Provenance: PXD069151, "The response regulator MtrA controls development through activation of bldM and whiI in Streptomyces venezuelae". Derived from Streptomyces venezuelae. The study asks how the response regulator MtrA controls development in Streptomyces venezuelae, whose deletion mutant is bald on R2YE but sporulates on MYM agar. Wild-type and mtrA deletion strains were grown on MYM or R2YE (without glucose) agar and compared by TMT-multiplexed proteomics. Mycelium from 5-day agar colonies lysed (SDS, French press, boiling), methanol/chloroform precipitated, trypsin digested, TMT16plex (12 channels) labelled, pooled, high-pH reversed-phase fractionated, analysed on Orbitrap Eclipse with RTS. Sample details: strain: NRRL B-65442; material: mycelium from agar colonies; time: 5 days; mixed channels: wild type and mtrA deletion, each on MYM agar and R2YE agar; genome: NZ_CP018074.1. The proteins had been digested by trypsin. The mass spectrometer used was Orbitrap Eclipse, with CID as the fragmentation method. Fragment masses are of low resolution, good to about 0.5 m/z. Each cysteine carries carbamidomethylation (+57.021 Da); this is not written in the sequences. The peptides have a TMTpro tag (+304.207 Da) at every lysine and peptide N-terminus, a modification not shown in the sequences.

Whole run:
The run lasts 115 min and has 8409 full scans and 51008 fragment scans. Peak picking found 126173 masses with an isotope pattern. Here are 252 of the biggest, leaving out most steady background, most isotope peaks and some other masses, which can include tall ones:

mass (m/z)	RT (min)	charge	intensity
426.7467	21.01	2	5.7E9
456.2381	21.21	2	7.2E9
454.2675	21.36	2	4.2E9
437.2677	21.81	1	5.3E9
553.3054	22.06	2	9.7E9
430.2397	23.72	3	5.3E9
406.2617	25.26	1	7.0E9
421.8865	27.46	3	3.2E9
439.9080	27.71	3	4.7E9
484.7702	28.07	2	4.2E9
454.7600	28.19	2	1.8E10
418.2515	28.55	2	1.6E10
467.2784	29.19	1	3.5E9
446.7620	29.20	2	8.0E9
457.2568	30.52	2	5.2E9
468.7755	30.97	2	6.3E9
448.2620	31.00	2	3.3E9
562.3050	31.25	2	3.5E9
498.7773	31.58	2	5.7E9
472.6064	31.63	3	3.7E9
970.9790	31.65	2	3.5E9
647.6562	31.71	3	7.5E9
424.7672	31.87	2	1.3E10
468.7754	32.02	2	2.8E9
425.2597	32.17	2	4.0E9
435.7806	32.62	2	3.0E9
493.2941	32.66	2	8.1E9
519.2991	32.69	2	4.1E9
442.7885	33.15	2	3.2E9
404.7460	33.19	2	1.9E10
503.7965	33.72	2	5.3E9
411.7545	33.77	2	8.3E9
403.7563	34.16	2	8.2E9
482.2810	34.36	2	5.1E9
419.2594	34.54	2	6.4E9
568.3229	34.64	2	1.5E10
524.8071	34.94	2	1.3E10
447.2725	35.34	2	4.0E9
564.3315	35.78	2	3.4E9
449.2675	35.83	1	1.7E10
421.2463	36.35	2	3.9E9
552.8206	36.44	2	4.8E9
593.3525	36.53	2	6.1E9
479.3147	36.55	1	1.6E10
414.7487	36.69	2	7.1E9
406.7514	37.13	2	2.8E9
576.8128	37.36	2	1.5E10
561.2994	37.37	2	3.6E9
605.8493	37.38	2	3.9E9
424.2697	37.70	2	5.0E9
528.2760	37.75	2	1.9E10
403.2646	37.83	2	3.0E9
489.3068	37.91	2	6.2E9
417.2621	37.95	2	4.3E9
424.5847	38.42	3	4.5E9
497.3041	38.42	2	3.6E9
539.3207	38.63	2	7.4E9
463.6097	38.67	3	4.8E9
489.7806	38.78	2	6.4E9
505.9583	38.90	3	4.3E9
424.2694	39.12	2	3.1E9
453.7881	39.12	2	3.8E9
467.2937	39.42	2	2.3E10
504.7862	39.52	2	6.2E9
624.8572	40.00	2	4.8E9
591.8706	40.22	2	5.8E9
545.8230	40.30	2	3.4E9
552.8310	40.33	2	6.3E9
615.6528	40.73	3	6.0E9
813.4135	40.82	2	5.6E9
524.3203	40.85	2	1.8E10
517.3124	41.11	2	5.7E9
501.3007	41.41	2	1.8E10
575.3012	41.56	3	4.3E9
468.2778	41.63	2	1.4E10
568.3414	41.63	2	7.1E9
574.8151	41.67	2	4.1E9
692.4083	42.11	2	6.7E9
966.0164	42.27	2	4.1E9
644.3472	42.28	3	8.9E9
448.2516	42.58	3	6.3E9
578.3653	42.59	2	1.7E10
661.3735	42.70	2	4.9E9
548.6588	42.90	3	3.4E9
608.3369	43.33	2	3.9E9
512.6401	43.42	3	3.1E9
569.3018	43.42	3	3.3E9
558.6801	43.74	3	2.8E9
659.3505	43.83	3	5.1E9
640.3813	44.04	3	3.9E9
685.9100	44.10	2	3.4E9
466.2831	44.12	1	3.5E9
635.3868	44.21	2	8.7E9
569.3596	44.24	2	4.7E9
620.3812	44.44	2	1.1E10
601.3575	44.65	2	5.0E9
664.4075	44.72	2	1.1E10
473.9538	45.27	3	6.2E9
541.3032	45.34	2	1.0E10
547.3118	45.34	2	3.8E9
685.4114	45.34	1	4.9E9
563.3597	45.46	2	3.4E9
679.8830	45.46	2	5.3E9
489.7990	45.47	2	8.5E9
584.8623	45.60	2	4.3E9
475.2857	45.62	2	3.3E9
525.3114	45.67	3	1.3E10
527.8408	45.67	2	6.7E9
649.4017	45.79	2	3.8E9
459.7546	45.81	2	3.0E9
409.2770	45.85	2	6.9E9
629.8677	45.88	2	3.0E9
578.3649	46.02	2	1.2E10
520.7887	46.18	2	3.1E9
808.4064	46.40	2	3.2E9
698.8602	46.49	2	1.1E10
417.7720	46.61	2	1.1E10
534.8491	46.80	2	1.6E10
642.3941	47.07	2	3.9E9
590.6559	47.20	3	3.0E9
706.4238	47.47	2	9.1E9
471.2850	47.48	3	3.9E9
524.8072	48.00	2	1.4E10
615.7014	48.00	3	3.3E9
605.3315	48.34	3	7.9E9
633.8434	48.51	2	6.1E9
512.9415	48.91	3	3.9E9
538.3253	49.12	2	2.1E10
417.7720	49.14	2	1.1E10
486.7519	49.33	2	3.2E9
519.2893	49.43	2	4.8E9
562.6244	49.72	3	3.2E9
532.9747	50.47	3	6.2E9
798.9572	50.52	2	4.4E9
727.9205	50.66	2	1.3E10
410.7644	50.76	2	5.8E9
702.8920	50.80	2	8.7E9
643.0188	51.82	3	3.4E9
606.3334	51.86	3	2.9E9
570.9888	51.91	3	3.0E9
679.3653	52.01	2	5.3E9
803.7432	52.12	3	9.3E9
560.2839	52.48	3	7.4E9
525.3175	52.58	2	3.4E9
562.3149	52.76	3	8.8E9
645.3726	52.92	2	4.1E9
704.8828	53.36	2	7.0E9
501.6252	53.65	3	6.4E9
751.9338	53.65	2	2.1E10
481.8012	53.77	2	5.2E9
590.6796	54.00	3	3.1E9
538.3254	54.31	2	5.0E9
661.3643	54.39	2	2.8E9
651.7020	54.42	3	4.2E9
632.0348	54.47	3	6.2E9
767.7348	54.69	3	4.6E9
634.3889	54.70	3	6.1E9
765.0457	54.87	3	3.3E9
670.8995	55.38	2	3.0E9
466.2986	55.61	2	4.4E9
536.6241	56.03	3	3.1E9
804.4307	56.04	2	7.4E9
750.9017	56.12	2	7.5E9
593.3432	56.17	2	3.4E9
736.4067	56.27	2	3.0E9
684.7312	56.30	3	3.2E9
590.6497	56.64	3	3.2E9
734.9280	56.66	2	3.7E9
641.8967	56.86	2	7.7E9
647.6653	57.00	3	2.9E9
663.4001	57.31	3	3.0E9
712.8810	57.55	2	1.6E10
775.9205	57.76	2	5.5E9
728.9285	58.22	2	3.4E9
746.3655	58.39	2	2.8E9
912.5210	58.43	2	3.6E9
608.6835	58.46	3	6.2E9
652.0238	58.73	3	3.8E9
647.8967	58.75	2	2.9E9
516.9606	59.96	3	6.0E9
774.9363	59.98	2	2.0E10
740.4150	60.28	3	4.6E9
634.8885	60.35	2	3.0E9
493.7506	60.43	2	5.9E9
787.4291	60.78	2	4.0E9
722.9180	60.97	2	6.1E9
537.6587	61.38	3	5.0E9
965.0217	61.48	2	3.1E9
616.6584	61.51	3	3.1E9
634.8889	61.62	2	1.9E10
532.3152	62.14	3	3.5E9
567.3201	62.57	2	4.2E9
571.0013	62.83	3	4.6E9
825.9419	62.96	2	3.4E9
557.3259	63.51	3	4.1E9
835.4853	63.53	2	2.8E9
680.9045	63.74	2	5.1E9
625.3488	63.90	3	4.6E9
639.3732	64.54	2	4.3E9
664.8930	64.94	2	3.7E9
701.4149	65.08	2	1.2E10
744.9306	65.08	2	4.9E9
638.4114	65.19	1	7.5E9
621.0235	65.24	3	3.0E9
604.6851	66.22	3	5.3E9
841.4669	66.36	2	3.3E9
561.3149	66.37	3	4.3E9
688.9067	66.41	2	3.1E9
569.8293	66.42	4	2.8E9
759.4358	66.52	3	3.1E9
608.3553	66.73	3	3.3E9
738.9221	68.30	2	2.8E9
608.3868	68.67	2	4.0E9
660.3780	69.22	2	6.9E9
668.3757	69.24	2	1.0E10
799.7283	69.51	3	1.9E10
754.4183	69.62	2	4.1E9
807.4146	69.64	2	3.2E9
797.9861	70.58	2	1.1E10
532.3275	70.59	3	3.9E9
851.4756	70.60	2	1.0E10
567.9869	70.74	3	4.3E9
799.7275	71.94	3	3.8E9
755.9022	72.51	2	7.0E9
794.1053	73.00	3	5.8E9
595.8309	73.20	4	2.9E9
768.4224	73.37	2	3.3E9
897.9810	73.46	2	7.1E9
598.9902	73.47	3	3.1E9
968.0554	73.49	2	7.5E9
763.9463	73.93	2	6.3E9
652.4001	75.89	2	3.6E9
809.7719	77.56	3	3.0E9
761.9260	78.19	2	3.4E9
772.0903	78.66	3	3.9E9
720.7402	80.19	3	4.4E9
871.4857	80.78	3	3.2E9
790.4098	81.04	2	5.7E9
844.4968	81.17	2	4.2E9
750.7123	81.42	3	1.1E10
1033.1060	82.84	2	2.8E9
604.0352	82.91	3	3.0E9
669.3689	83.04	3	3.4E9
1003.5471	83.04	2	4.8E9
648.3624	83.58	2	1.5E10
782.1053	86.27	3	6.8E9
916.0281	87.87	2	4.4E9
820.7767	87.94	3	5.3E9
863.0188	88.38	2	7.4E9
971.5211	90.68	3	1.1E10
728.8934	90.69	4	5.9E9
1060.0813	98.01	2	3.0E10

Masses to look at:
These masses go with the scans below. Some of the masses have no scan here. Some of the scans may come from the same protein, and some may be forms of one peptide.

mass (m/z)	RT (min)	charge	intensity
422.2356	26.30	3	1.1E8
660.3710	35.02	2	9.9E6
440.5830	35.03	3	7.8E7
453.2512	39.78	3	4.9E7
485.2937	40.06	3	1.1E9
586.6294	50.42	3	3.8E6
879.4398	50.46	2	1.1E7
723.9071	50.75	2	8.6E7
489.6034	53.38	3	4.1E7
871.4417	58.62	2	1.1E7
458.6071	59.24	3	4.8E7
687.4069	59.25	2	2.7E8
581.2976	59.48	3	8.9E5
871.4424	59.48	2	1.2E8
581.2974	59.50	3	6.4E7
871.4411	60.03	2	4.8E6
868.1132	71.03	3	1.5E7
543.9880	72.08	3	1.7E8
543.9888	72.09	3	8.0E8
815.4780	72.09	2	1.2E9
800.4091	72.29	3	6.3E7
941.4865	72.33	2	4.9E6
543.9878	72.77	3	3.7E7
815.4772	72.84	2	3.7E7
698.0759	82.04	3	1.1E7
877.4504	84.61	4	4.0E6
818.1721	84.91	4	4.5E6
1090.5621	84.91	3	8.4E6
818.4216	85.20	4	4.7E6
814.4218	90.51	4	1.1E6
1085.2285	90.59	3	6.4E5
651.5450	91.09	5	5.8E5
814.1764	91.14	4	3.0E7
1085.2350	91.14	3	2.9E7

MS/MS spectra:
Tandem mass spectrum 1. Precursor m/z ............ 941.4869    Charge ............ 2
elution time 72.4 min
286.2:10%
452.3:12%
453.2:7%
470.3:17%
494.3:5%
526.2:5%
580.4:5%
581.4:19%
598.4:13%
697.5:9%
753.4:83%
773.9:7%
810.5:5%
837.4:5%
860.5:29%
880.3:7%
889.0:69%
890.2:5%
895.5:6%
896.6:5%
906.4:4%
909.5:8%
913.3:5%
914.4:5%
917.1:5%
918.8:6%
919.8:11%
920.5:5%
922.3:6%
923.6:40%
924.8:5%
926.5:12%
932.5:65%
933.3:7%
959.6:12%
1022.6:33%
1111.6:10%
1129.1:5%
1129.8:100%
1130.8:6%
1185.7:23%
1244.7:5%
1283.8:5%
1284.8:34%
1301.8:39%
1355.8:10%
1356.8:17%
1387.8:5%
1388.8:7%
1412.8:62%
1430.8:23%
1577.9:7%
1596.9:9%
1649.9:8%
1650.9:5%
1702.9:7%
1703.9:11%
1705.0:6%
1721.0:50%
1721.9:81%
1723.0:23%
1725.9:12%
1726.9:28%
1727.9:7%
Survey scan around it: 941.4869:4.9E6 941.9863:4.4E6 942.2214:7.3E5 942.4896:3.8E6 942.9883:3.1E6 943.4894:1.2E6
Matched peaks:
y2 +E[Dehydrated]R	286.2
y4 +PS	470.3
y5 +Q	598.4
y6 +V	697.5
y7 +Y	860.5
y8 +V	959.6
y10 +GL	1129.8
y11 +D	1244.7
y12 +G	1301.8
y13 +E	1430.8
b2 +FE	581.4
b4 +GD	753.4
b5 +G	810.5
b6 +L	923.6
b7 +V	1022.6
b8 +Y	1185.7
b9 +V	1284.8
b10 +Q	1412.8
b12 +PS	1596.9
y5-H2O	580.4
y10-H2O	1111.6
y12-H2O	1283.8
a6	895.5
b1 or y4-H2O	452.3
p-H2O^2	932.5
y10 M+1	1130.8
Peptide candidates:
* FEGDGLVYVQPSE[Dehydrated]R: 60%
* FEGDGLVYVQPS[Dehydrated]ER: 20%
* something unlisted: 20%
Positional isomers that this scan does not fully resolve.
Protein: AIM24 family protein (DEJ46_12160, A0A5P2ANB2), if the peptide is right

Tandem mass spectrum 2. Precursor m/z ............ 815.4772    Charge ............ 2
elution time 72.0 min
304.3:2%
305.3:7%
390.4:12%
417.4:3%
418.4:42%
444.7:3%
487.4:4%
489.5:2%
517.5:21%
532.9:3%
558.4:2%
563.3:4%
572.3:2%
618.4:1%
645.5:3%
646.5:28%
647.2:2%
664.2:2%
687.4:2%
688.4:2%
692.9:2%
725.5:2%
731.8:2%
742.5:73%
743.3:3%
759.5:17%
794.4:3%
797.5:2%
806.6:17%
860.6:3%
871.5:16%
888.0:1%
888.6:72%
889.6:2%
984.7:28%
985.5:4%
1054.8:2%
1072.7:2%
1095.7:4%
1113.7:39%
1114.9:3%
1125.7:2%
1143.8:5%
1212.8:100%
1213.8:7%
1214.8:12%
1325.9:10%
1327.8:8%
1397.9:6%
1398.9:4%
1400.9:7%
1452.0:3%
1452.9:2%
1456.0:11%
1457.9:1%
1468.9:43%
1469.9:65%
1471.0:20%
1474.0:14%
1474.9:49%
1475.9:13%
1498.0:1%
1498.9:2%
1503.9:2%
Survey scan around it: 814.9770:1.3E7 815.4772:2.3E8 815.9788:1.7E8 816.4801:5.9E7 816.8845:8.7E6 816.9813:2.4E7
Matched peaks:
y4	487.4
y5 +A	558.4
y6 +S	645.5
y7 +P	742.5
y8 +E	871.5
y9 +L	984.7
y10 +E	1113.7
y11 +V	1212.8
b1 +I	418.4
b2 +V	517.5
b3 +E	646.5
b4 +L	759.5
b5 +E	888.6
b7 +PS	1072.7
b8 +A	1143.8
b9 +A	1214.8
b10 +I	1327.8
b11 +Q	1456.0
y7-NH3	725.5
y10-H2O	1095.7
b8-H2O	1125.7
a1	390.4
a2	489.5
a5	860.6
p-H2O^2	806.6
y7 M+1	743.3
b5 M+1	889.6
y10 M+1	1114.9
y11 M+1	1213.8
Peptide candidates:
* IVELEPSAAIQR: 99%
Protein: Acetolactate synthase small subunit (DEJ46_11615, A0A5P2ANN0)

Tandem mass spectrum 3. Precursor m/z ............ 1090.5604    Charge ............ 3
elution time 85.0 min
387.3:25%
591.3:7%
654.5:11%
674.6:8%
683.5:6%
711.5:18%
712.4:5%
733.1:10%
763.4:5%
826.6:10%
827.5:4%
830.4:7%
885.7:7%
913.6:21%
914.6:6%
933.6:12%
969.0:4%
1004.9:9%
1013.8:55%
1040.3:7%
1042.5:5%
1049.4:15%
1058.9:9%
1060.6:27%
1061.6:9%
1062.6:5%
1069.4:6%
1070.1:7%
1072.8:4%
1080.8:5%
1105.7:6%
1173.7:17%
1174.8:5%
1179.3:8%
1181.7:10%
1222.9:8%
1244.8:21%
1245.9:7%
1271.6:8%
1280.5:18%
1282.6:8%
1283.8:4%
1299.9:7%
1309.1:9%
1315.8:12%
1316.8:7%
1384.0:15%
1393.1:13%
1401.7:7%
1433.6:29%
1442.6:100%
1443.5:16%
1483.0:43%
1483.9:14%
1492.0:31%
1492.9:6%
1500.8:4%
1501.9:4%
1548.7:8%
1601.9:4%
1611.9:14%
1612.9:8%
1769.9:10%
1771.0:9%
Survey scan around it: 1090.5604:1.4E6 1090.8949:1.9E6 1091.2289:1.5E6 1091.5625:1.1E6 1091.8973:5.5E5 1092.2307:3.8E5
Matched peaks:
y3 +VLR	387.3
y6 +PAV	654.5
y7 +G	711.5
y8 +D	826.6
y9 +S	913.6
y10 +M[Oxidation]	1060.6
y11 +I	1173.7
y12 +A	1244.8
y13 +A	1315.8
y15 +GQ	1500.8
y16 +T	1601.9
b6	763.4
b8 +GL	933.6
b9 +F	1080.8
b10 +T	1181.7
b14	1611.9
b16 +GT	1769.9
b19^2 +GQA	1013.8
b20^2 +A	1049.4
b21^2 +I	1105.7
b22^2 +M[Oxidation]	1179.3
b23^2 +S	1222.9
b24^2 +D	1280.5
b27^2 +GPA	1393.1
b28^2 +V	1442.6
b29^2 +V	1492.0
y10-H2O	1042.5
b18-H2O^2	969.0
b19-H2O^2	1004.9
b20-H2O^2	1040.3
b25-H2O^2	1299.9
b28-H2O^2	1433.6
b27-H2O^2 or b12	1384.0
b29-H2O^2 or b13	1483.0
y7 M+1	712.4
y8 M+1	827.5
y9 M+1	914.6
y10 M+1	1061.6
y11 M+1	1174.8
y12 M+1	1245.9
y13 M+1	1316.8
y15 M+1	1501.9
b14 M+1	1612.9
b16 M+1	1771.0
Peptide candidates:
* GGATGN[Deamidated]GLFTTTVEGTGQAAIM[Oxidation]SDGPAVVLR: 90%
Protein: AIM24 family protein (DEJ46_12160, A0A5P2ANB2)

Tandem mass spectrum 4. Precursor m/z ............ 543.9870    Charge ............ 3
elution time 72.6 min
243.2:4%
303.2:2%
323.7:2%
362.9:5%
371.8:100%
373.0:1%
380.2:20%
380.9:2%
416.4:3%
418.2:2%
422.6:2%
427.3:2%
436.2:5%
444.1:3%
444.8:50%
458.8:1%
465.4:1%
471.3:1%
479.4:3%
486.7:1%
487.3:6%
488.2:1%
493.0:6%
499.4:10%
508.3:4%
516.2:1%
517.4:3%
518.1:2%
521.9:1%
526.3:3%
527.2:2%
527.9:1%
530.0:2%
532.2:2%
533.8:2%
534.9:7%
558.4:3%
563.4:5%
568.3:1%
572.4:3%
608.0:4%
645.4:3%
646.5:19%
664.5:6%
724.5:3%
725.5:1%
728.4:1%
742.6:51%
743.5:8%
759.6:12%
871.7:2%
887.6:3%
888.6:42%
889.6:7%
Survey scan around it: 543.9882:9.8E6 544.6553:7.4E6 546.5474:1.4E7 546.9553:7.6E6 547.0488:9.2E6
The same neutral mass as scan 2, in a different charge state. Recurring here: scan 2's b2, b3, b4, b5, y4, y5, y6 and y7.
Matched peaks:
y2 +QR	303.2
y3 +I	416.4
y4 +A	487.3
y5 +A	558.4
y6 +S	645.4
y7 +P	742.6
y7^2	371.8
y8^2 +E	436.2
y9^2 +L	493.0
b2 +IV	517.4
b3 +E	646.5
b4 +L	759.6
b4^2	380.2
b5 +E	888.6
b5^2	444.8
b8^2 +PSA	572.4
b9^2 +A	608.0
b10^2 +I	664.5
y7-H2O	724.5
b2-H2O	499.4
b8-H2O^2	563.4
y4 M+1	488.2
y7-H2O M+1	725.5
y7 M+1	743.5
b5 M+1	889.6
Peptide candidates:
* IVELEPSAAIQR: 99%
Protein: Acetolactate synthase small subunit (DEJ46_11615, A0A5P2ANN0)

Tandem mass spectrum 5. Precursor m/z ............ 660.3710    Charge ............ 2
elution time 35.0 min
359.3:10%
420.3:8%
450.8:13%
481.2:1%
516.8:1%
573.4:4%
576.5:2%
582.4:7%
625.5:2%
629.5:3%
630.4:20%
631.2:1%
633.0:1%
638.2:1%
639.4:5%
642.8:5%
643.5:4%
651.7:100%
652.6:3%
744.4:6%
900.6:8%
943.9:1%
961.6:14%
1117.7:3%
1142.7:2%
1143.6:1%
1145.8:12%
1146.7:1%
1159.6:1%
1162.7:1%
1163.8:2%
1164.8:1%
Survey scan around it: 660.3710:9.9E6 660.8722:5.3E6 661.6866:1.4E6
Matched peaks:
y3 +ALR	359.3
y6 +AAE	630.4
y8 +RN	900.6
y8^2	450.8
b1 +D	420.3
b6	961.6
b8 +AL	1145.8
b8^2	573.4
a8	1117.7
p-H2O^2	651.7
b8 M+1	1146.7
Peptide candidates:
* DRNAAEALR: 99%
Protein: Ribosome maturation factor RimM (rimM, A0A5P2APR6)

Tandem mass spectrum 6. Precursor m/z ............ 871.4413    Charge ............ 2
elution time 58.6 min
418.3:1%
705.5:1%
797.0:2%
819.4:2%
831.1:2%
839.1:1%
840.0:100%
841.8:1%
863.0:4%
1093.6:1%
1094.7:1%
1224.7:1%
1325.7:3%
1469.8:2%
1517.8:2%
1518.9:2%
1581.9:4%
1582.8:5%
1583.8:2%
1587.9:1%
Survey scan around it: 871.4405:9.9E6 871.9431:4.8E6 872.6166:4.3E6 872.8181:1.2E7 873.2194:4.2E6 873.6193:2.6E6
Matched peaks:
b1 +L	418.3
b4 +TGE	705.5
b7 +QME	1093.6
b7 M+1	1094.7
Peptide candidates:
* LTGEQMEVM[Oxidation]EVR: 80%
* LTGEQM[Oxidation]EVMEVR: 10%
Positional isomers that this scan does not fully resolve.
Protein: AIM24 family protein (DEJ46_12160, A0A5P2ANB2)

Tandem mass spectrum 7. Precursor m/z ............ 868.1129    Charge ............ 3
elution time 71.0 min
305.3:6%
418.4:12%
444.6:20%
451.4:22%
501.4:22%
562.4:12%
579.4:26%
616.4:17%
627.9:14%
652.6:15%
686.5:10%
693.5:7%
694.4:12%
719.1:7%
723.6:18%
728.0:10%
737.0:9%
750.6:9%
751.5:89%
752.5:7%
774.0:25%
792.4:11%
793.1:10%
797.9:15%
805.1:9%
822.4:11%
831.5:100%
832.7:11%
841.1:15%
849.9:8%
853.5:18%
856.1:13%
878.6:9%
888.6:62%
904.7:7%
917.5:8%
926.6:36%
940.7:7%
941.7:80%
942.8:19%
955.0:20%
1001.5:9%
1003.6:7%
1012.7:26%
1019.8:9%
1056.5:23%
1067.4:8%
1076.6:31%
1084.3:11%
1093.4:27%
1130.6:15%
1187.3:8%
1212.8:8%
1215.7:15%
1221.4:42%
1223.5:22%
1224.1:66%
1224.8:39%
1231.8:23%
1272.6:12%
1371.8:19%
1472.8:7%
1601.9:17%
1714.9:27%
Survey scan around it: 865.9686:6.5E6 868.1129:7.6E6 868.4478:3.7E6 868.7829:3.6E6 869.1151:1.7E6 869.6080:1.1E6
Matched peaks: -
Peptide candidates: unassigned

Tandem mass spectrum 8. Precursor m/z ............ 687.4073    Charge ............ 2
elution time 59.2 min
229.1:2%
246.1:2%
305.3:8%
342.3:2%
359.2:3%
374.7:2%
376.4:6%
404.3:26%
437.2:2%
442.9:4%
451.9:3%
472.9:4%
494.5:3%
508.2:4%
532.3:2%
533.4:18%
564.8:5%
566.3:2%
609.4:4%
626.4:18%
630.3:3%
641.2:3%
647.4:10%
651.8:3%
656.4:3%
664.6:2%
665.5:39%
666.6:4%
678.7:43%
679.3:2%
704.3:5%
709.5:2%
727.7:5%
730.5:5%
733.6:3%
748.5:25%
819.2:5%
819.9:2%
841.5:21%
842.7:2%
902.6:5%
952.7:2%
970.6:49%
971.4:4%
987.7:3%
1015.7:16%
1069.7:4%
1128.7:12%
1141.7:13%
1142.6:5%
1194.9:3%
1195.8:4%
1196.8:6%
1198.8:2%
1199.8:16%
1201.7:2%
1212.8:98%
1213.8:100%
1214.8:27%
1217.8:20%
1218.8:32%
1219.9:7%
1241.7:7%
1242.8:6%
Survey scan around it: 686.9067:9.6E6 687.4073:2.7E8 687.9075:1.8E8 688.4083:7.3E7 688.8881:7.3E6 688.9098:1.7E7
Matched peaks:
y3 +LAR	359.2
y6 +PGI	626.4
y8 +NT	841.5
y9 +E	970.6
b1 +V	404.3
b2 +E	533.4
b3 +N	647.4
b4 +T	748.5
b6 +PG	902.6
b7 +I	1015.7
b8 +L	1128.7
b9 +A	1199.8
y3-NH3	342.3
y6-NH3	609.4
y7-H2O	709.5
y9-H2O	952.7
b3-NH3	630.3
b4-H2O	730.5
a1	376.4
a7	987.7
p-H2O^2	678.7
y8 M+1	842.7
Peptide candidates:
* VENTPGILAR: 99%
Protein: Acetolactate synthase small subunit (DEJ46_11615, A0A5P2ANN0)

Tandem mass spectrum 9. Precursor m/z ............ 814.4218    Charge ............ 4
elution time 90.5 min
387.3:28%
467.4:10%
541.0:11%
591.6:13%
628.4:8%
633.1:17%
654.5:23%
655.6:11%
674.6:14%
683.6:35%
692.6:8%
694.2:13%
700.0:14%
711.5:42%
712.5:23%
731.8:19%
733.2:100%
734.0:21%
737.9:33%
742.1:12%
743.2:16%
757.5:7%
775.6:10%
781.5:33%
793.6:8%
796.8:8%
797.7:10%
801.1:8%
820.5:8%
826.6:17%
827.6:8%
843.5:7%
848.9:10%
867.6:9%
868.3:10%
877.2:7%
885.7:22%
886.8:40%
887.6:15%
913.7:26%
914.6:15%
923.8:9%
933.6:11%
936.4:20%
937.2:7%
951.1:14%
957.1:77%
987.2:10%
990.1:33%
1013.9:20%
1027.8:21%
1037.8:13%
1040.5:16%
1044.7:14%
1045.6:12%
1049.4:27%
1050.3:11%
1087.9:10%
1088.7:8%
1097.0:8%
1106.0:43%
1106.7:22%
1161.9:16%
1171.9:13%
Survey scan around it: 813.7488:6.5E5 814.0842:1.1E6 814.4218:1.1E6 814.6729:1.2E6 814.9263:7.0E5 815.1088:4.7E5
Matched peaks:
y3 +VLR	387.3
y6 +PAV	654.5
y7 +G	711.5
y8 +D	826.6
y9 +S	913.7
y10 +M	1044.7
y15^2	743.2
y16^2 +T	793.6
y18^2 +EG	886.8
y22^2	1087.9
b7	820.5
b8 +L	933.6
b16^2	885.7
b19^2 +GQA	1013.9
b20^2 +A	1049.4
b21^2 +I	1106.0
y6 M+1	655.6
y7 M+1	712.5
y8 M+1	827.6
y9 M+1	914.6
Peptide candidates:
* GGATGN[Deamidated]GLFTTTVEGTGQAAIMSDGPAVVLR via the M+1 peak: 75%
* something unlisted: 25%
Protein: AIM24 family protein (DEJ46_12160, A0A5P2ANB2), if the peptide is right

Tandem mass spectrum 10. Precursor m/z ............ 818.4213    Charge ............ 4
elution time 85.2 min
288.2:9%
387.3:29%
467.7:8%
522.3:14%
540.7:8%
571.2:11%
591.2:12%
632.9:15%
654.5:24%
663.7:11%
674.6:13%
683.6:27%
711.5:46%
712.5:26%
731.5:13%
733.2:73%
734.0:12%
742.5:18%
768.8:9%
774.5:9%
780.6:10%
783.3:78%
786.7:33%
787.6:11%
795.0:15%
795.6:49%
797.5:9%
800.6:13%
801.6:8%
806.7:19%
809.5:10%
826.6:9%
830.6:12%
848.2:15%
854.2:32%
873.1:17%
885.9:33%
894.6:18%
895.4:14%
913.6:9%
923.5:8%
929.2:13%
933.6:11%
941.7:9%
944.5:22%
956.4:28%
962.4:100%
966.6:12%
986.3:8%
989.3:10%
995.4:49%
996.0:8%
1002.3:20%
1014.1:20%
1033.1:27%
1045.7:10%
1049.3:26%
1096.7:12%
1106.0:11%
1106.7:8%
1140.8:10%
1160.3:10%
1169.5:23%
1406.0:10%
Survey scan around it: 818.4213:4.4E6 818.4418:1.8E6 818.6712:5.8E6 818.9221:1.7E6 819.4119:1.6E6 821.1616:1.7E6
Matched peaks:
y2 +LR	288.2
y3 +V	387.3
y6 +PAV	654.5
y7 +G	711.5
y8 +D	826.6
y9 +S	913.6
y18^2	894.6
y23^2	1169.5
b8	933.6
b16^2	885.9
b20^2	1049.3
b21^2 +I	1106.0
y8-NH3	809.5
b21-H2O^2	1096.7
y7 M+1	712.5
Peptide candidates:
* GGATGN[Deamidated]GLFTTTVEGTGQAAIM[Oxidation]SDGPAVVLR via the M+1 peak: 75%
* something unlisted: 25%
Protein: AIM24 family protein (DEJ46_12160, A0A5P2ANB2), if the peptide is right

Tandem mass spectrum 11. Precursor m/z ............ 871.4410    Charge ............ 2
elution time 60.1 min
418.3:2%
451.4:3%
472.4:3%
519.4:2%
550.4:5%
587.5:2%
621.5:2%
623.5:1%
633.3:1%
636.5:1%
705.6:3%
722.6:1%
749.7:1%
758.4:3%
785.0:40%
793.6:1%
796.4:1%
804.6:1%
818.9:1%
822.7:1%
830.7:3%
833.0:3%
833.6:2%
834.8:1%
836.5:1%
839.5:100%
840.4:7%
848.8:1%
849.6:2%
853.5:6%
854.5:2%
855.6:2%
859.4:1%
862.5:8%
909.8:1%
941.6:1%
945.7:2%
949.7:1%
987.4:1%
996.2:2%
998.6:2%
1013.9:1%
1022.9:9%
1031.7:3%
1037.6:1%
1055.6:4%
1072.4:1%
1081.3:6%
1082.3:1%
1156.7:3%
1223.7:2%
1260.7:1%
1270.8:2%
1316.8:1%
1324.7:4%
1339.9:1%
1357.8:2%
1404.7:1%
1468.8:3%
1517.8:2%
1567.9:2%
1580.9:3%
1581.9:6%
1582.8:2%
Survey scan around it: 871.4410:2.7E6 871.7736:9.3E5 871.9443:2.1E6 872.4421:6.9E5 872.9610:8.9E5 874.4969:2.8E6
Matched peaks:
y11	1324.7
b1 +L	418.3
b4 +TGE	705.6
b5 +Q	833.6
b10	1468.8
p-H2O^2	862.5
b5 M+1	834.8
Peptide candidates:
* LTGEQM[Oxidation]EVMEVR: 65%
* LTGEQMEVM[Oxidation]EVR: 20%
Positional isomers that this scan does not fully resolve.
Protein: AIM24 family protein (DEJ46_12160, A0A5P2ANB2)

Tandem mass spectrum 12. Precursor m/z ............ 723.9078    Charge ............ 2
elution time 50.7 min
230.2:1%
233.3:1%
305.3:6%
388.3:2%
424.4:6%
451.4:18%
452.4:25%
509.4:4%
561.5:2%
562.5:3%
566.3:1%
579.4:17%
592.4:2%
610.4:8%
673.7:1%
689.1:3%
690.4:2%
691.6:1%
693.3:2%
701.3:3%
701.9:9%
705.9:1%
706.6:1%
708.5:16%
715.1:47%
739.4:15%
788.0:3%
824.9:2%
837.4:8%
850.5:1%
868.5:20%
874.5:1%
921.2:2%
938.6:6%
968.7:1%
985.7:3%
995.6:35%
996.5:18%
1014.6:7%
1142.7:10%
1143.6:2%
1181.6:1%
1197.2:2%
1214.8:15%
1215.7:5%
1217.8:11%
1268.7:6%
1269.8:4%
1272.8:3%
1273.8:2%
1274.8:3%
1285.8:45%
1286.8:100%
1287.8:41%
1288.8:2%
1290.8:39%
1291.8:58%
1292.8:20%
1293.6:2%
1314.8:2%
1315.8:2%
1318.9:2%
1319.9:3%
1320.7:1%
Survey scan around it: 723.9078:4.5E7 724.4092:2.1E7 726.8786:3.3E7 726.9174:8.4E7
Matched peaks:
y1 +K	451.4
y2 +Q	579.4
y3 +E	708.5
y4 +E	837.4
y5 +T	938.6
y6 +G	995.6
b1 +F	452.4
b2 +G	509.4
b3 +T	610.4
b4 +E	739.4
b5 +E	868.5
y2-NH3	562.5
y3-H2O	690.4
b5-H2O	850.5
a1	424.4
p-H2O^2	715.1
Peptide candidates:
* FGTEEQK: 99%
Protein: Acyl-CoA dehydrogenase (DEJ48_35200, A0A5P2C5Q4)

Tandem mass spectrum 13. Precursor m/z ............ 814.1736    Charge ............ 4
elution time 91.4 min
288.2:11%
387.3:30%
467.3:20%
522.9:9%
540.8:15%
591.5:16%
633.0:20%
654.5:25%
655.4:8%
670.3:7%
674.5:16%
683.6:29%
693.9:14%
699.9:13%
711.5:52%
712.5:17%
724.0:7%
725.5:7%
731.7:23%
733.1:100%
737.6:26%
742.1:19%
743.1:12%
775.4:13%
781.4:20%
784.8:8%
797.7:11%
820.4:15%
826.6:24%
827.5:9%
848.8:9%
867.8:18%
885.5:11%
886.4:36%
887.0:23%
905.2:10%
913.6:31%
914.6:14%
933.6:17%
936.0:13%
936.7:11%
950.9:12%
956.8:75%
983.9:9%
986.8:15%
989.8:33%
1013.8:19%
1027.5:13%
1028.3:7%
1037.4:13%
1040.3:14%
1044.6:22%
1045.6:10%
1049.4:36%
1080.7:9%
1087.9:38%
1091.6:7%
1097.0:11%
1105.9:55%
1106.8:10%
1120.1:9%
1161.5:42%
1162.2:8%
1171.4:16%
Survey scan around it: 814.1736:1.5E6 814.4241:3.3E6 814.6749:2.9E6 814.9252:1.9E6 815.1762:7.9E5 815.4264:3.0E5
Against scan 3, the neutral mass is about 15.99 Da lighter. Recurring here: scan 3's b19^2, b20^2, b21^2, y3, y6, y7, y8 and y9. Moved by the same mass, divided by the ion's charge: that scan's b22^2 to 1171.4, y10 to 1044.6.
Matched peaks:
y2 +LR	288.2
y3 +V	387.3
y6 +PAV	654.5
y7 +G	711.5
y8 +D	826.6
y9 +S	913.6
y10 +M	1044.6
y10^2	522.9
y18^2	886.4
y19^2 +V	936.0
y20^2 +T	986.8
y21^2 +T	1037.4
y22^2 +T	1087.9
y23^2 +F	1161.5
b7	820.4
b8 +L	933.6
b9 +F	1080.7
b16^2	885.5
b19^2 +GQA	1013.8
b20^2 +A	1049.4
b21^2 +I	1105.9
b22^2 +M	1171.4
b17-H2O^2	905.2
b20-H2O^2	1040.3
b4 or b10^2	591.5
y6 M+1	655.4
y7 M+1	712.5
y8 M+1	827.5
y9 M+1	914.6
y10 M+1	1045.6
Peptide candidates:
* GGATGN[Deamidated]GLFTTTVEGTGQAAIMSDGPAVVLR: 85%
* something unlisted: 15%
Protein: AIM24 family protein (DEJ46_12160, A0A5P2ANB2)

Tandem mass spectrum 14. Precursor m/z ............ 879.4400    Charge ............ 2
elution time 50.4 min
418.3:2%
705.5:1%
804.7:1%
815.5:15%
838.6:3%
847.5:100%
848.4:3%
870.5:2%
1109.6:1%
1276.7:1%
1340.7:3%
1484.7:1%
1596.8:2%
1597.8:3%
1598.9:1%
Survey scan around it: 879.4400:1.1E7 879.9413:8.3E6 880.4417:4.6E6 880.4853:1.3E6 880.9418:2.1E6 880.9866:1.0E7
Matched peaks:
y11	1340.7
b1 +L	418.3
b4 +TGE	705.5
b7 +QM[Oxidation]E	1109.6
b10 +VM[Oxidation]E	1484.7
b5-H2O	815.5
p-H2O^2	870.5
Peptide candidates:
* LTGEQM[Oxidation]EVM[Oxidation]EVR: 90%
Protein: AIM24 family protein (DEJ46_12160, A0A5P2ANB2)

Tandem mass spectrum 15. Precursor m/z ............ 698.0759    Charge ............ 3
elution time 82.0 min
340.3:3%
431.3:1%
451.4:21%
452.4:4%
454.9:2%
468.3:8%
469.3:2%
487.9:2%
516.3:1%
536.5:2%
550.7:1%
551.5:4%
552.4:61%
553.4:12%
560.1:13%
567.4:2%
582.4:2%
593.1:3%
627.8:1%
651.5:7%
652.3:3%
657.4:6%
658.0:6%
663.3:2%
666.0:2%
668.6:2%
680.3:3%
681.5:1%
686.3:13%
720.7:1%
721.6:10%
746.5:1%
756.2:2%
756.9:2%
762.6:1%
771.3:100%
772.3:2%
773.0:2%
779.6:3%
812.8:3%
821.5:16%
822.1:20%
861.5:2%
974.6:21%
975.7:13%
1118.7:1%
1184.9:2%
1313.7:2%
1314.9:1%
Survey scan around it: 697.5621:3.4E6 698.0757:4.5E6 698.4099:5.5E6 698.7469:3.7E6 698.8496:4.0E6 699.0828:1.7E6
Matched peaks:
y1 +K	451.4
y2 +T	552.4
y3 +V	651.5
y4 +Q	779.6
y7 +PLE	1118.7
y7^2	560.1
b4	746.5
b5 +D	861.5
b6 +L	974.6
b6^2	487.9
b7^2 +P	536.5
b8^2 +L	593.1
b9 +E	1313.7
b9^2	657.4
b10^2 +Q	721.6
b11^2 +V	771.3
b12^2 +T	821.5
y1 M+1	452.4
y2 M+1	553.4
y3 M+1	652.3
b6 M+1	975.7
b9 M+1	1314.9
Peptide candidates:
* VNVEDLPLEQVTK: 99%
Protein: Acetolactate synthase small subunit (DEJ46_11615, A0A5P2ANN0)

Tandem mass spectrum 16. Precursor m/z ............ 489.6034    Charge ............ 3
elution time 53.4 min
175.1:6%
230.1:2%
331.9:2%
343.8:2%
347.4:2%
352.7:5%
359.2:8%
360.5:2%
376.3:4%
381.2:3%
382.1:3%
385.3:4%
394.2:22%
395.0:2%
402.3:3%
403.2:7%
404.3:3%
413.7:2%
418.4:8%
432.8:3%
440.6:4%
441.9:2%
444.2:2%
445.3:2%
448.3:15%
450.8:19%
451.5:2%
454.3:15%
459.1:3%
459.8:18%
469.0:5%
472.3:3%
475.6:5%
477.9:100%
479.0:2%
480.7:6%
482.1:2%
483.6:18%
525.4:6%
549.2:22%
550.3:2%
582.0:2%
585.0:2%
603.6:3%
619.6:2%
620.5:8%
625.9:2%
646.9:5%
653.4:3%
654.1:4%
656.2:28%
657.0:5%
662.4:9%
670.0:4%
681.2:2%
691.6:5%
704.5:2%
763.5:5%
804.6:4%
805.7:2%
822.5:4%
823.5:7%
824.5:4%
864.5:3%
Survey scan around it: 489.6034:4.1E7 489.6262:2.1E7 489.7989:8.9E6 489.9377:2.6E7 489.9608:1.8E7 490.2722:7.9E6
Matched peaks:
y1 +R	175.1
y3 +NE	418.4
y4 +M	549.2
y5 +L	662.4
y5^2	331.9
y6 +T	763.5
y7 +T	864.5
y7^2	432.8
b3 +VAQ	603.6
b6^2 +TTL	459.8
b5-H2O^2	394.2
b6-H2O^2	450.8
a1	376.3
p-H2O^3	483.6
y4 M+1	550.3
Peptide candidates:
* VAQTTLMNER: 98%
Protein: Acyl-CoA dehydrogenase (DEJ48_35200, A0A5P2C5Q4)

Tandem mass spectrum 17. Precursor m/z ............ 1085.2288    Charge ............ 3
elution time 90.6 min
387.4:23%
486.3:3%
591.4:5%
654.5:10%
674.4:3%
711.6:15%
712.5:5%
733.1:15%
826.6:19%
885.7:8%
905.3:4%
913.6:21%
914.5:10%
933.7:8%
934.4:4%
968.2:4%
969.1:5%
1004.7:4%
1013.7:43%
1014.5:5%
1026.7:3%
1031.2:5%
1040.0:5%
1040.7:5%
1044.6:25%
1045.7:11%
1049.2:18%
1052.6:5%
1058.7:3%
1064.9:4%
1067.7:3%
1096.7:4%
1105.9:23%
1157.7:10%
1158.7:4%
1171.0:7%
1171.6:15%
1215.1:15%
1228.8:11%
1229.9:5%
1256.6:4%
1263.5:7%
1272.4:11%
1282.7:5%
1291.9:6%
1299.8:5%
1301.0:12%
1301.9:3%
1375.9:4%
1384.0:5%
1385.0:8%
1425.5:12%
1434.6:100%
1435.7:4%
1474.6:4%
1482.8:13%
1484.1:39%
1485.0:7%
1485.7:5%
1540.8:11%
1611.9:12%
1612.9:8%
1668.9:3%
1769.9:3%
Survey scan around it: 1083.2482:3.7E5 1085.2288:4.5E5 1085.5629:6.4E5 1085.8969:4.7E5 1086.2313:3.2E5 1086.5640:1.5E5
The same neutral mass as scan 13, at another charge. Recurring here: that scan's b21^2, b22^2, y3, y6, y7, y8, y9 and y10.
Matched peaks:
y3 +VLR	387.4
y4 +V	486.3
y6 +PA	654.5
y7 +G	711.6
y8 +D	826.6
y9 +S	913.6
y10 +M	1044.6
y11 +I	1157.7
y12 +A	1228.8
y13 +A	1299.8
b4	591.4
b8	933.7
b13	1482.8
b14 +E	1611.9
b15 +G	1668.9
b16 +T	1769.9
b16^2	885.7
b19^2 +GQA	1013.7
b20^2 +A	1049.2
b21^2 +I	1105.9
b22^2 +M	1171.6
b23^2 +S	1215.1
b24^2 +D	1272.4
b25^2 +G	1301.0
b27^2 +PA	1385.0
b28^2 +V	1434.6
b29^2 +V	1484.1
y10-H2O	1026.7
b18-H2O^2	969.1
b19-H2O^2	1004.7
b21-H2O^2	1096.7
b25-H2O^2	1291.9
b27-H2O^2	1375.9
b28-H2O^2	1425.5
a9	1052.6
y7 M+1	712.5
y9 M+1	914.5
y10 M+1	1045.7
y11 M+1	1158.7
y12 M+1	1229.9
b14 M+1	1612.9
Peptide candidates:
* GGATGN[Deamidated]GLFTTTVEGTGQAAIMSDGPAVVLR: 85%
* something unlisted: 15%
Protein: AIM24 family protein (DEJ46_12160, A0A5P2ANB2)

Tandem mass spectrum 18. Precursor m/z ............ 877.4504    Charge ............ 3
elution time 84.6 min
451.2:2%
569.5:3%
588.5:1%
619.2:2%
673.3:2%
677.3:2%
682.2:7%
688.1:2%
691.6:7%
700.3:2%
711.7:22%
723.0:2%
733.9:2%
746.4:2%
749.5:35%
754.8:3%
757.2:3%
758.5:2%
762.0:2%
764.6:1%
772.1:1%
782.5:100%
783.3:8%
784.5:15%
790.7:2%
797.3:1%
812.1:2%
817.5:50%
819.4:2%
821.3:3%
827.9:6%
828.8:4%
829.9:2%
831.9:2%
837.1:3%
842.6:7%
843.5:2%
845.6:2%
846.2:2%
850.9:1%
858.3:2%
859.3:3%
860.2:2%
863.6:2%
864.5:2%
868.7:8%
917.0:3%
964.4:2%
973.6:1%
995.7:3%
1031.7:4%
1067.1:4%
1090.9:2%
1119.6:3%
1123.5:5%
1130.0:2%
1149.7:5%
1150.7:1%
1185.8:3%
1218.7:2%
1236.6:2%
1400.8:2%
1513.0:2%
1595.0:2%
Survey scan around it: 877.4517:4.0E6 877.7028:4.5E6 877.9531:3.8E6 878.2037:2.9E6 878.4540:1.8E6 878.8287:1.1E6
Matched peaks:
y7	868.7
y10^2 +DPG	569.5
b15^2	995.7
Peptide candidates:
* GITYFVCDMTDPGVEVRPLR via the M+1 peak: 35%
* something unlisted: 65%
Protein: Acyl-CoA dehydrogenase (DEJ48_35200, A0A5P2C5Q4), if the peptide is right

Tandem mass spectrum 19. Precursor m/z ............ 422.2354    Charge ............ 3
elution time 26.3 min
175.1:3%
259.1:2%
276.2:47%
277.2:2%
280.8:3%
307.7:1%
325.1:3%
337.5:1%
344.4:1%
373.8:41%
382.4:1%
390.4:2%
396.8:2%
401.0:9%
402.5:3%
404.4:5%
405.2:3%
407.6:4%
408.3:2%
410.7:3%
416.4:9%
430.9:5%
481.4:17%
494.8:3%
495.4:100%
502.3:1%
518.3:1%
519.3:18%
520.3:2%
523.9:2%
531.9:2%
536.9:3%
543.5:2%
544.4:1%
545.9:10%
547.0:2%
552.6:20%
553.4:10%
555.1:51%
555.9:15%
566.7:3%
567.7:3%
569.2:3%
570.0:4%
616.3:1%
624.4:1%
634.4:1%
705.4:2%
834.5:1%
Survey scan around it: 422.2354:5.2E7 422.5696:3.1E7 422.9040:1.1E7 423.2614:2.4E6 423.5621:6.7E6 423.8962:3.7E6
Matched peaks:
y1 +R	175.1
y2 +T	276.2
y4 +NE	519.3
y5 +D	634.4
b1 +V	404.4
b2^2 +R	280.8
b4^2 +AD	373.8
b5^2 +N	430.9
b6^2 +E	495.4
b7^2 +T	545.9
b7-H2O^2	536.9
p-H2O^3	416.4
y4 M+1	520.3
Peptide candidates:
* VRADNETR: 99%
Protein: Acetolactate synthase small subunit (DEJ46_11615, A0A5P2ANN0)

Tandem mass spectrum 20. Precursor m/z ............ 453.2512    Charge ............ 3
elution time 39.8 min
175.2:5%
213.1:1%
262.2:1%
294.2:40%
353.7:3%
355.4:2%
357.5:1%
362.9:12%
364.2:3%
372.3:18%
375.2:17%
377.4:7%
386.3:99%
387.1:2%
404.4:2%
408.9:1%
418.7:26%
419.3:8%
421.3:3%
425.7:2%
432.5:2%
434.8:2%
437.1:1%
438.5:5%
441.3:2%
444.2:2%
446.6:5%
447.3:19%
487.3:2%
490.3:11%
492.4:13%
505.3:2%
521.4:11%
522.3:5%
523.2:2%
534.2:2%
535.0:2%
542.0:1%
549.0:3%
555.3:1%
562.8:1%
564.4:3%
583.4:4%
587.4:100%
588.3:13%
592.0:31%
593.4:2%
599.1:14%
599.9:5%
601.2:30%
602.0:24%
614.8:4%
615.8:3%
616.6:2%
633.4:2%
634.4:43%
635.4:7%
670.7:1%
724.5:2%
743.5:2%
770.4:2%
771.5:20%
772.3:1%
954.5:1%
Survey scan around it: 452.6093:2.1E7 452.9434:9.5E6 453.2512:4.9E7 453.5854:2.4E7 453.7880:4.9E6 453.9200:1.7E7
Matched peaks:
y1 +R	175.2
y3 +IS	375.2
y4 +D	490.3
y5 +P	587.4
y5^2	294.2
y6^2 +H	362.9
y8 +TE	954.5
b1 +V	404.4
b3 +TE	634.4
b4 +H	771.5
b4^2	386.3
b5^2 +P	434.8
b6^2 +D	492.4
b7^2 +I	549.0
y6-H2O^2	353.7
b4-H2O^2	377.4
b8-H2O^2	583.4
y7-NH3^2 or y7-H2O^2	418.7
p-H2O^3	447.3
y5 M+1	588.3
b3 M+1	635.4
b4 M+1	772.3
Peptide candidates:
* VTEHPDISR: 99%
Protein: Acetolactate synthase small subunit (DEJ46_11615, A0A5P2ANN0)

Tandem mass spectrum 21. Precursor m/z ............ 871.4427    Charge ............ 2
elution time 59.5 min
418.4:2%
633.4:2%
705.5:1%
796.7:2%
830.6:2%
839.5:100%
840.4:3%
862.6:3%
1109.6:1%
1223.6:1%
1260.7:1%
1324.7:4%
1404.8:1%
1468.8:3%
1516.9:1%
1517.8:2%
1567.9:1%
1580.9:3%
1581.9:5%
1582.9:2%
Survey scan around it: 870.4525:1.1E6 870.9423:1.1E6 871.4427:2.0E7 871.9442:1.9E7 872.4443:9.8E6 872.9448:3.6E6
Compared with scan 14, this peptide measures about 15.99 Da lighter. The peaks in common include that scan's b1, b4 and b7. Shifted by that mass: that scan's b10 to 1468.8, y11 to 1324.7.
Matched peaks:
y5	633.4
y10	1223.6
y11 +T	1324.7
b1 +L	418.4
b4 +TGE	705.5
b7 +QM[Oxidation]E	1109.6
b10 +VME	1468.8
b11 +V	1567.9
p-H2O^2	862.6
Peptide candidates:
* LTGEQM[Oxidation]EVMEVR: 90%
Protein: AIM24 family protein (DEJ46_12160, A0A5P2ANB2)

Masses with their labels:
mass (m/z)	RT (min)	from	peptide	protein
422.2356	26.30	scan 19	VRADNETR	Acetolactate synthase small subunit (A0A5P2ANN0)
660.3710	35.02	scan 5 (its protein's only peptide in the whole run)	DRNAAEALR	rimM (rests on one peptide)
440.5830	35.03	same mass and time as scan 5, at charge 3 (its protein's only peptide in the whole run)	DRNAAEALR	rimM (rests on one peptide)
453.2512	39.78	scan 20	VTEHPDISR	Acetolactate synthase small subunit (A0A5P2ANN0)
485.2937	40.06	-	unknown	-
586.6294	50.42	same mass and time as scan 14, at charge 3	LTGEQM[Oxidation]EVM[Oxidation]EVR	AIM24 family protein (A0A5P2ANB2)
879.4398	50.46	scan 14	LTGEQM[Oxidation]EVM[Oxidation]EVR	AIM24 family protein (A0A5P2ANB2)
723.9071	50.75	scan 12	FGTEEQK	Acyl-CoA dehydrogenase (A0A5P2C5Q4)
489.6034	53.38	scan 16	VAQTTLMNER	Acyl-CoA dehydrogenase (A0A5P2C5Q4)
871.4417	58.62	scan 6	LTGEQMEVM[Oxidation]EVR (site uncertain)	AIM24 family protein (A0A5P2ANB2)
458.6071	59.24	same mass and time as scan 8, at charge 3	VENTPGILAR	Acetolactate synthase small subunit (A0A5P2ANN0)
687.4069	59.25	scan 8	VENTPGILAR	Acetolactate synthase small subunit (A0A5P2ANN0)
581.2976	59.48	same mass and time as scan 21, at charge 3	LTGEQM[Oxidation]EVMEVR	AIM24 family protein (A0A5P2ANB2)
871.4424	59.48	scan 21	LTGEQM[Oxidation]EVMEVR	AIM24 family protein (A0A5P2ANB2)
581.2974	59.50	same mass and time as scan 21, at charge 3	LTGEQM[Oxidation]EVMEVR	AIM24 family protein (A0A5P2ANB2)
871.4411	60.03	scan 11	LTGEQM[Oxidation]EVMEVR (site uncertain)	AIM24 family protein (A0A5P2ANB2)
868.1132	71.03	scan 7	unknown	-
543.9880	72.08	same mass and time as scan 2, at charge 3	IVELEPSAAIQR	Acetolactate synthase small subunit (A0A5P2ANN0)
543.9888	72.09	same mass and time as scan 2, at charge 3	IVELEPSAAIQR	Acetolactate synthase small subunit (A0A5P2ANN0)
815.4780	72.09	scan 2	IVELEPSAAIQR	Acetolactate synthase small subunit (A0A5P2ANN0)
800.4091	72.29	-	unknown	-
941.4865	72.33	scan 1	FEGDGLVYVQPSE[Dehydrated]R (uncertain)	AIM24 family protein (A0A5P2ANB2), if the peptide is right
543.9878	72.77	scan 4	IVELEPSAAIQR	Acetolactate synthase small subunit (A0A5P2ANN0)
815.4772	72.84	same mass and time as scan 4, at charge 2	IVELEPSAAIQR	Acetolactate synthase small subunit (A0A5P2ANN0)
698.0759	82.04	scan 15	VNVEDLPLEQVTK	Acetolactate synthase small subunit (A0A5P2ANN0)
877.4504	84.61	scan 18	GITYFVCDMTDPGVEVRPLR via the M+1 peak (only a guess)	Acyl-CoA dehydrogenase (A0A5P2C5Q4), if the peptide is right
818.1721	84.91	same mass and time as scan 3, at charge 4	GGATGN[Deamidated]GLFTTTVEGTGQAAIM[Oxidation]SDGPAVVLR	AIM24 family protein (A0A5P2ANB2)
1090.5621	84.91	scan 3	GGATGN[Deamidated]GLFTTTVEGTGQAAIM[Oxidation]SDGPAVVLR	AIM24 family protein (A0A5P2ANB2)
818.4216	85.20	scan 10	GGATGN[Deamidated]GLFTTTVEGTGQAAIM[Oxidation]SDGPAVVLR via the M+1 peak (uncertain)	AIM24 family protein (A0A5P2ANB2), if the peptide is right
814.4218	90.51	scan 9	GGATGN[Deamidated]GLFTTTVEGTGQAAIMSDGPAVVLR via the M+1 peak (uncertain)	AIM24 family protein (A0A5P2ANB2), if the peptide is right
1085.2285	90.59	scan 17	GGATGN[Deamidated]GLFTTTVEGTGQAAIMSDGPAVVLR	AIM24 family protein (A0A5P2ANB2)
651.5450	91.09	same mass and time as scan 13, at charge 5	GGATGN[Deamidated]GLFTTTVEGTGQAAIMSDGPAVVLR	AIM24 family protein (A0A5P2ANB2)
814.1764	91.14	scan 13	GGATGN[Deamidated]GLFTTTVEGTGQAAIMSDGPAVVLR	AIM24 family protein (A0A5P2ANB2)
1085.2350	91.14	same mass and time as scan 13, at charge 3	GGATGN[Deamidated]GLFTTTVEGTGQAAIMSDGPAVVLR	AIM24 family protein (A0A5P2ANB2)

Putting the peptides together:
- Scans 2, 4, 8, 15, 19 and 20: 5 peptides of Acetolactate synthase small subunit (DEJ46_11615, A0A5P2ANN0). These scans cover residues 11-20, 39-47, 52-64, 75-86 and 93-100 of its 175 residues.
- Scans 3, 6, 11, 13, 14, 17 and 21: 2 peptides of AIM24 family protein (DEJ46_12160, A0A5P2ANB2). These scans cover residues 55-66 and 115-145 of its 212 residues. Scans 1, 9 and 10 may belong here too.
- Scans 12 and 16: 2 peptides of Acyl-CoA dehydrogenase (DEJ48_35200, A0A5P2C5Q4). These scans cover residues 90-96 and 224-233 of its 395 residues. Scan 18 may belong here too.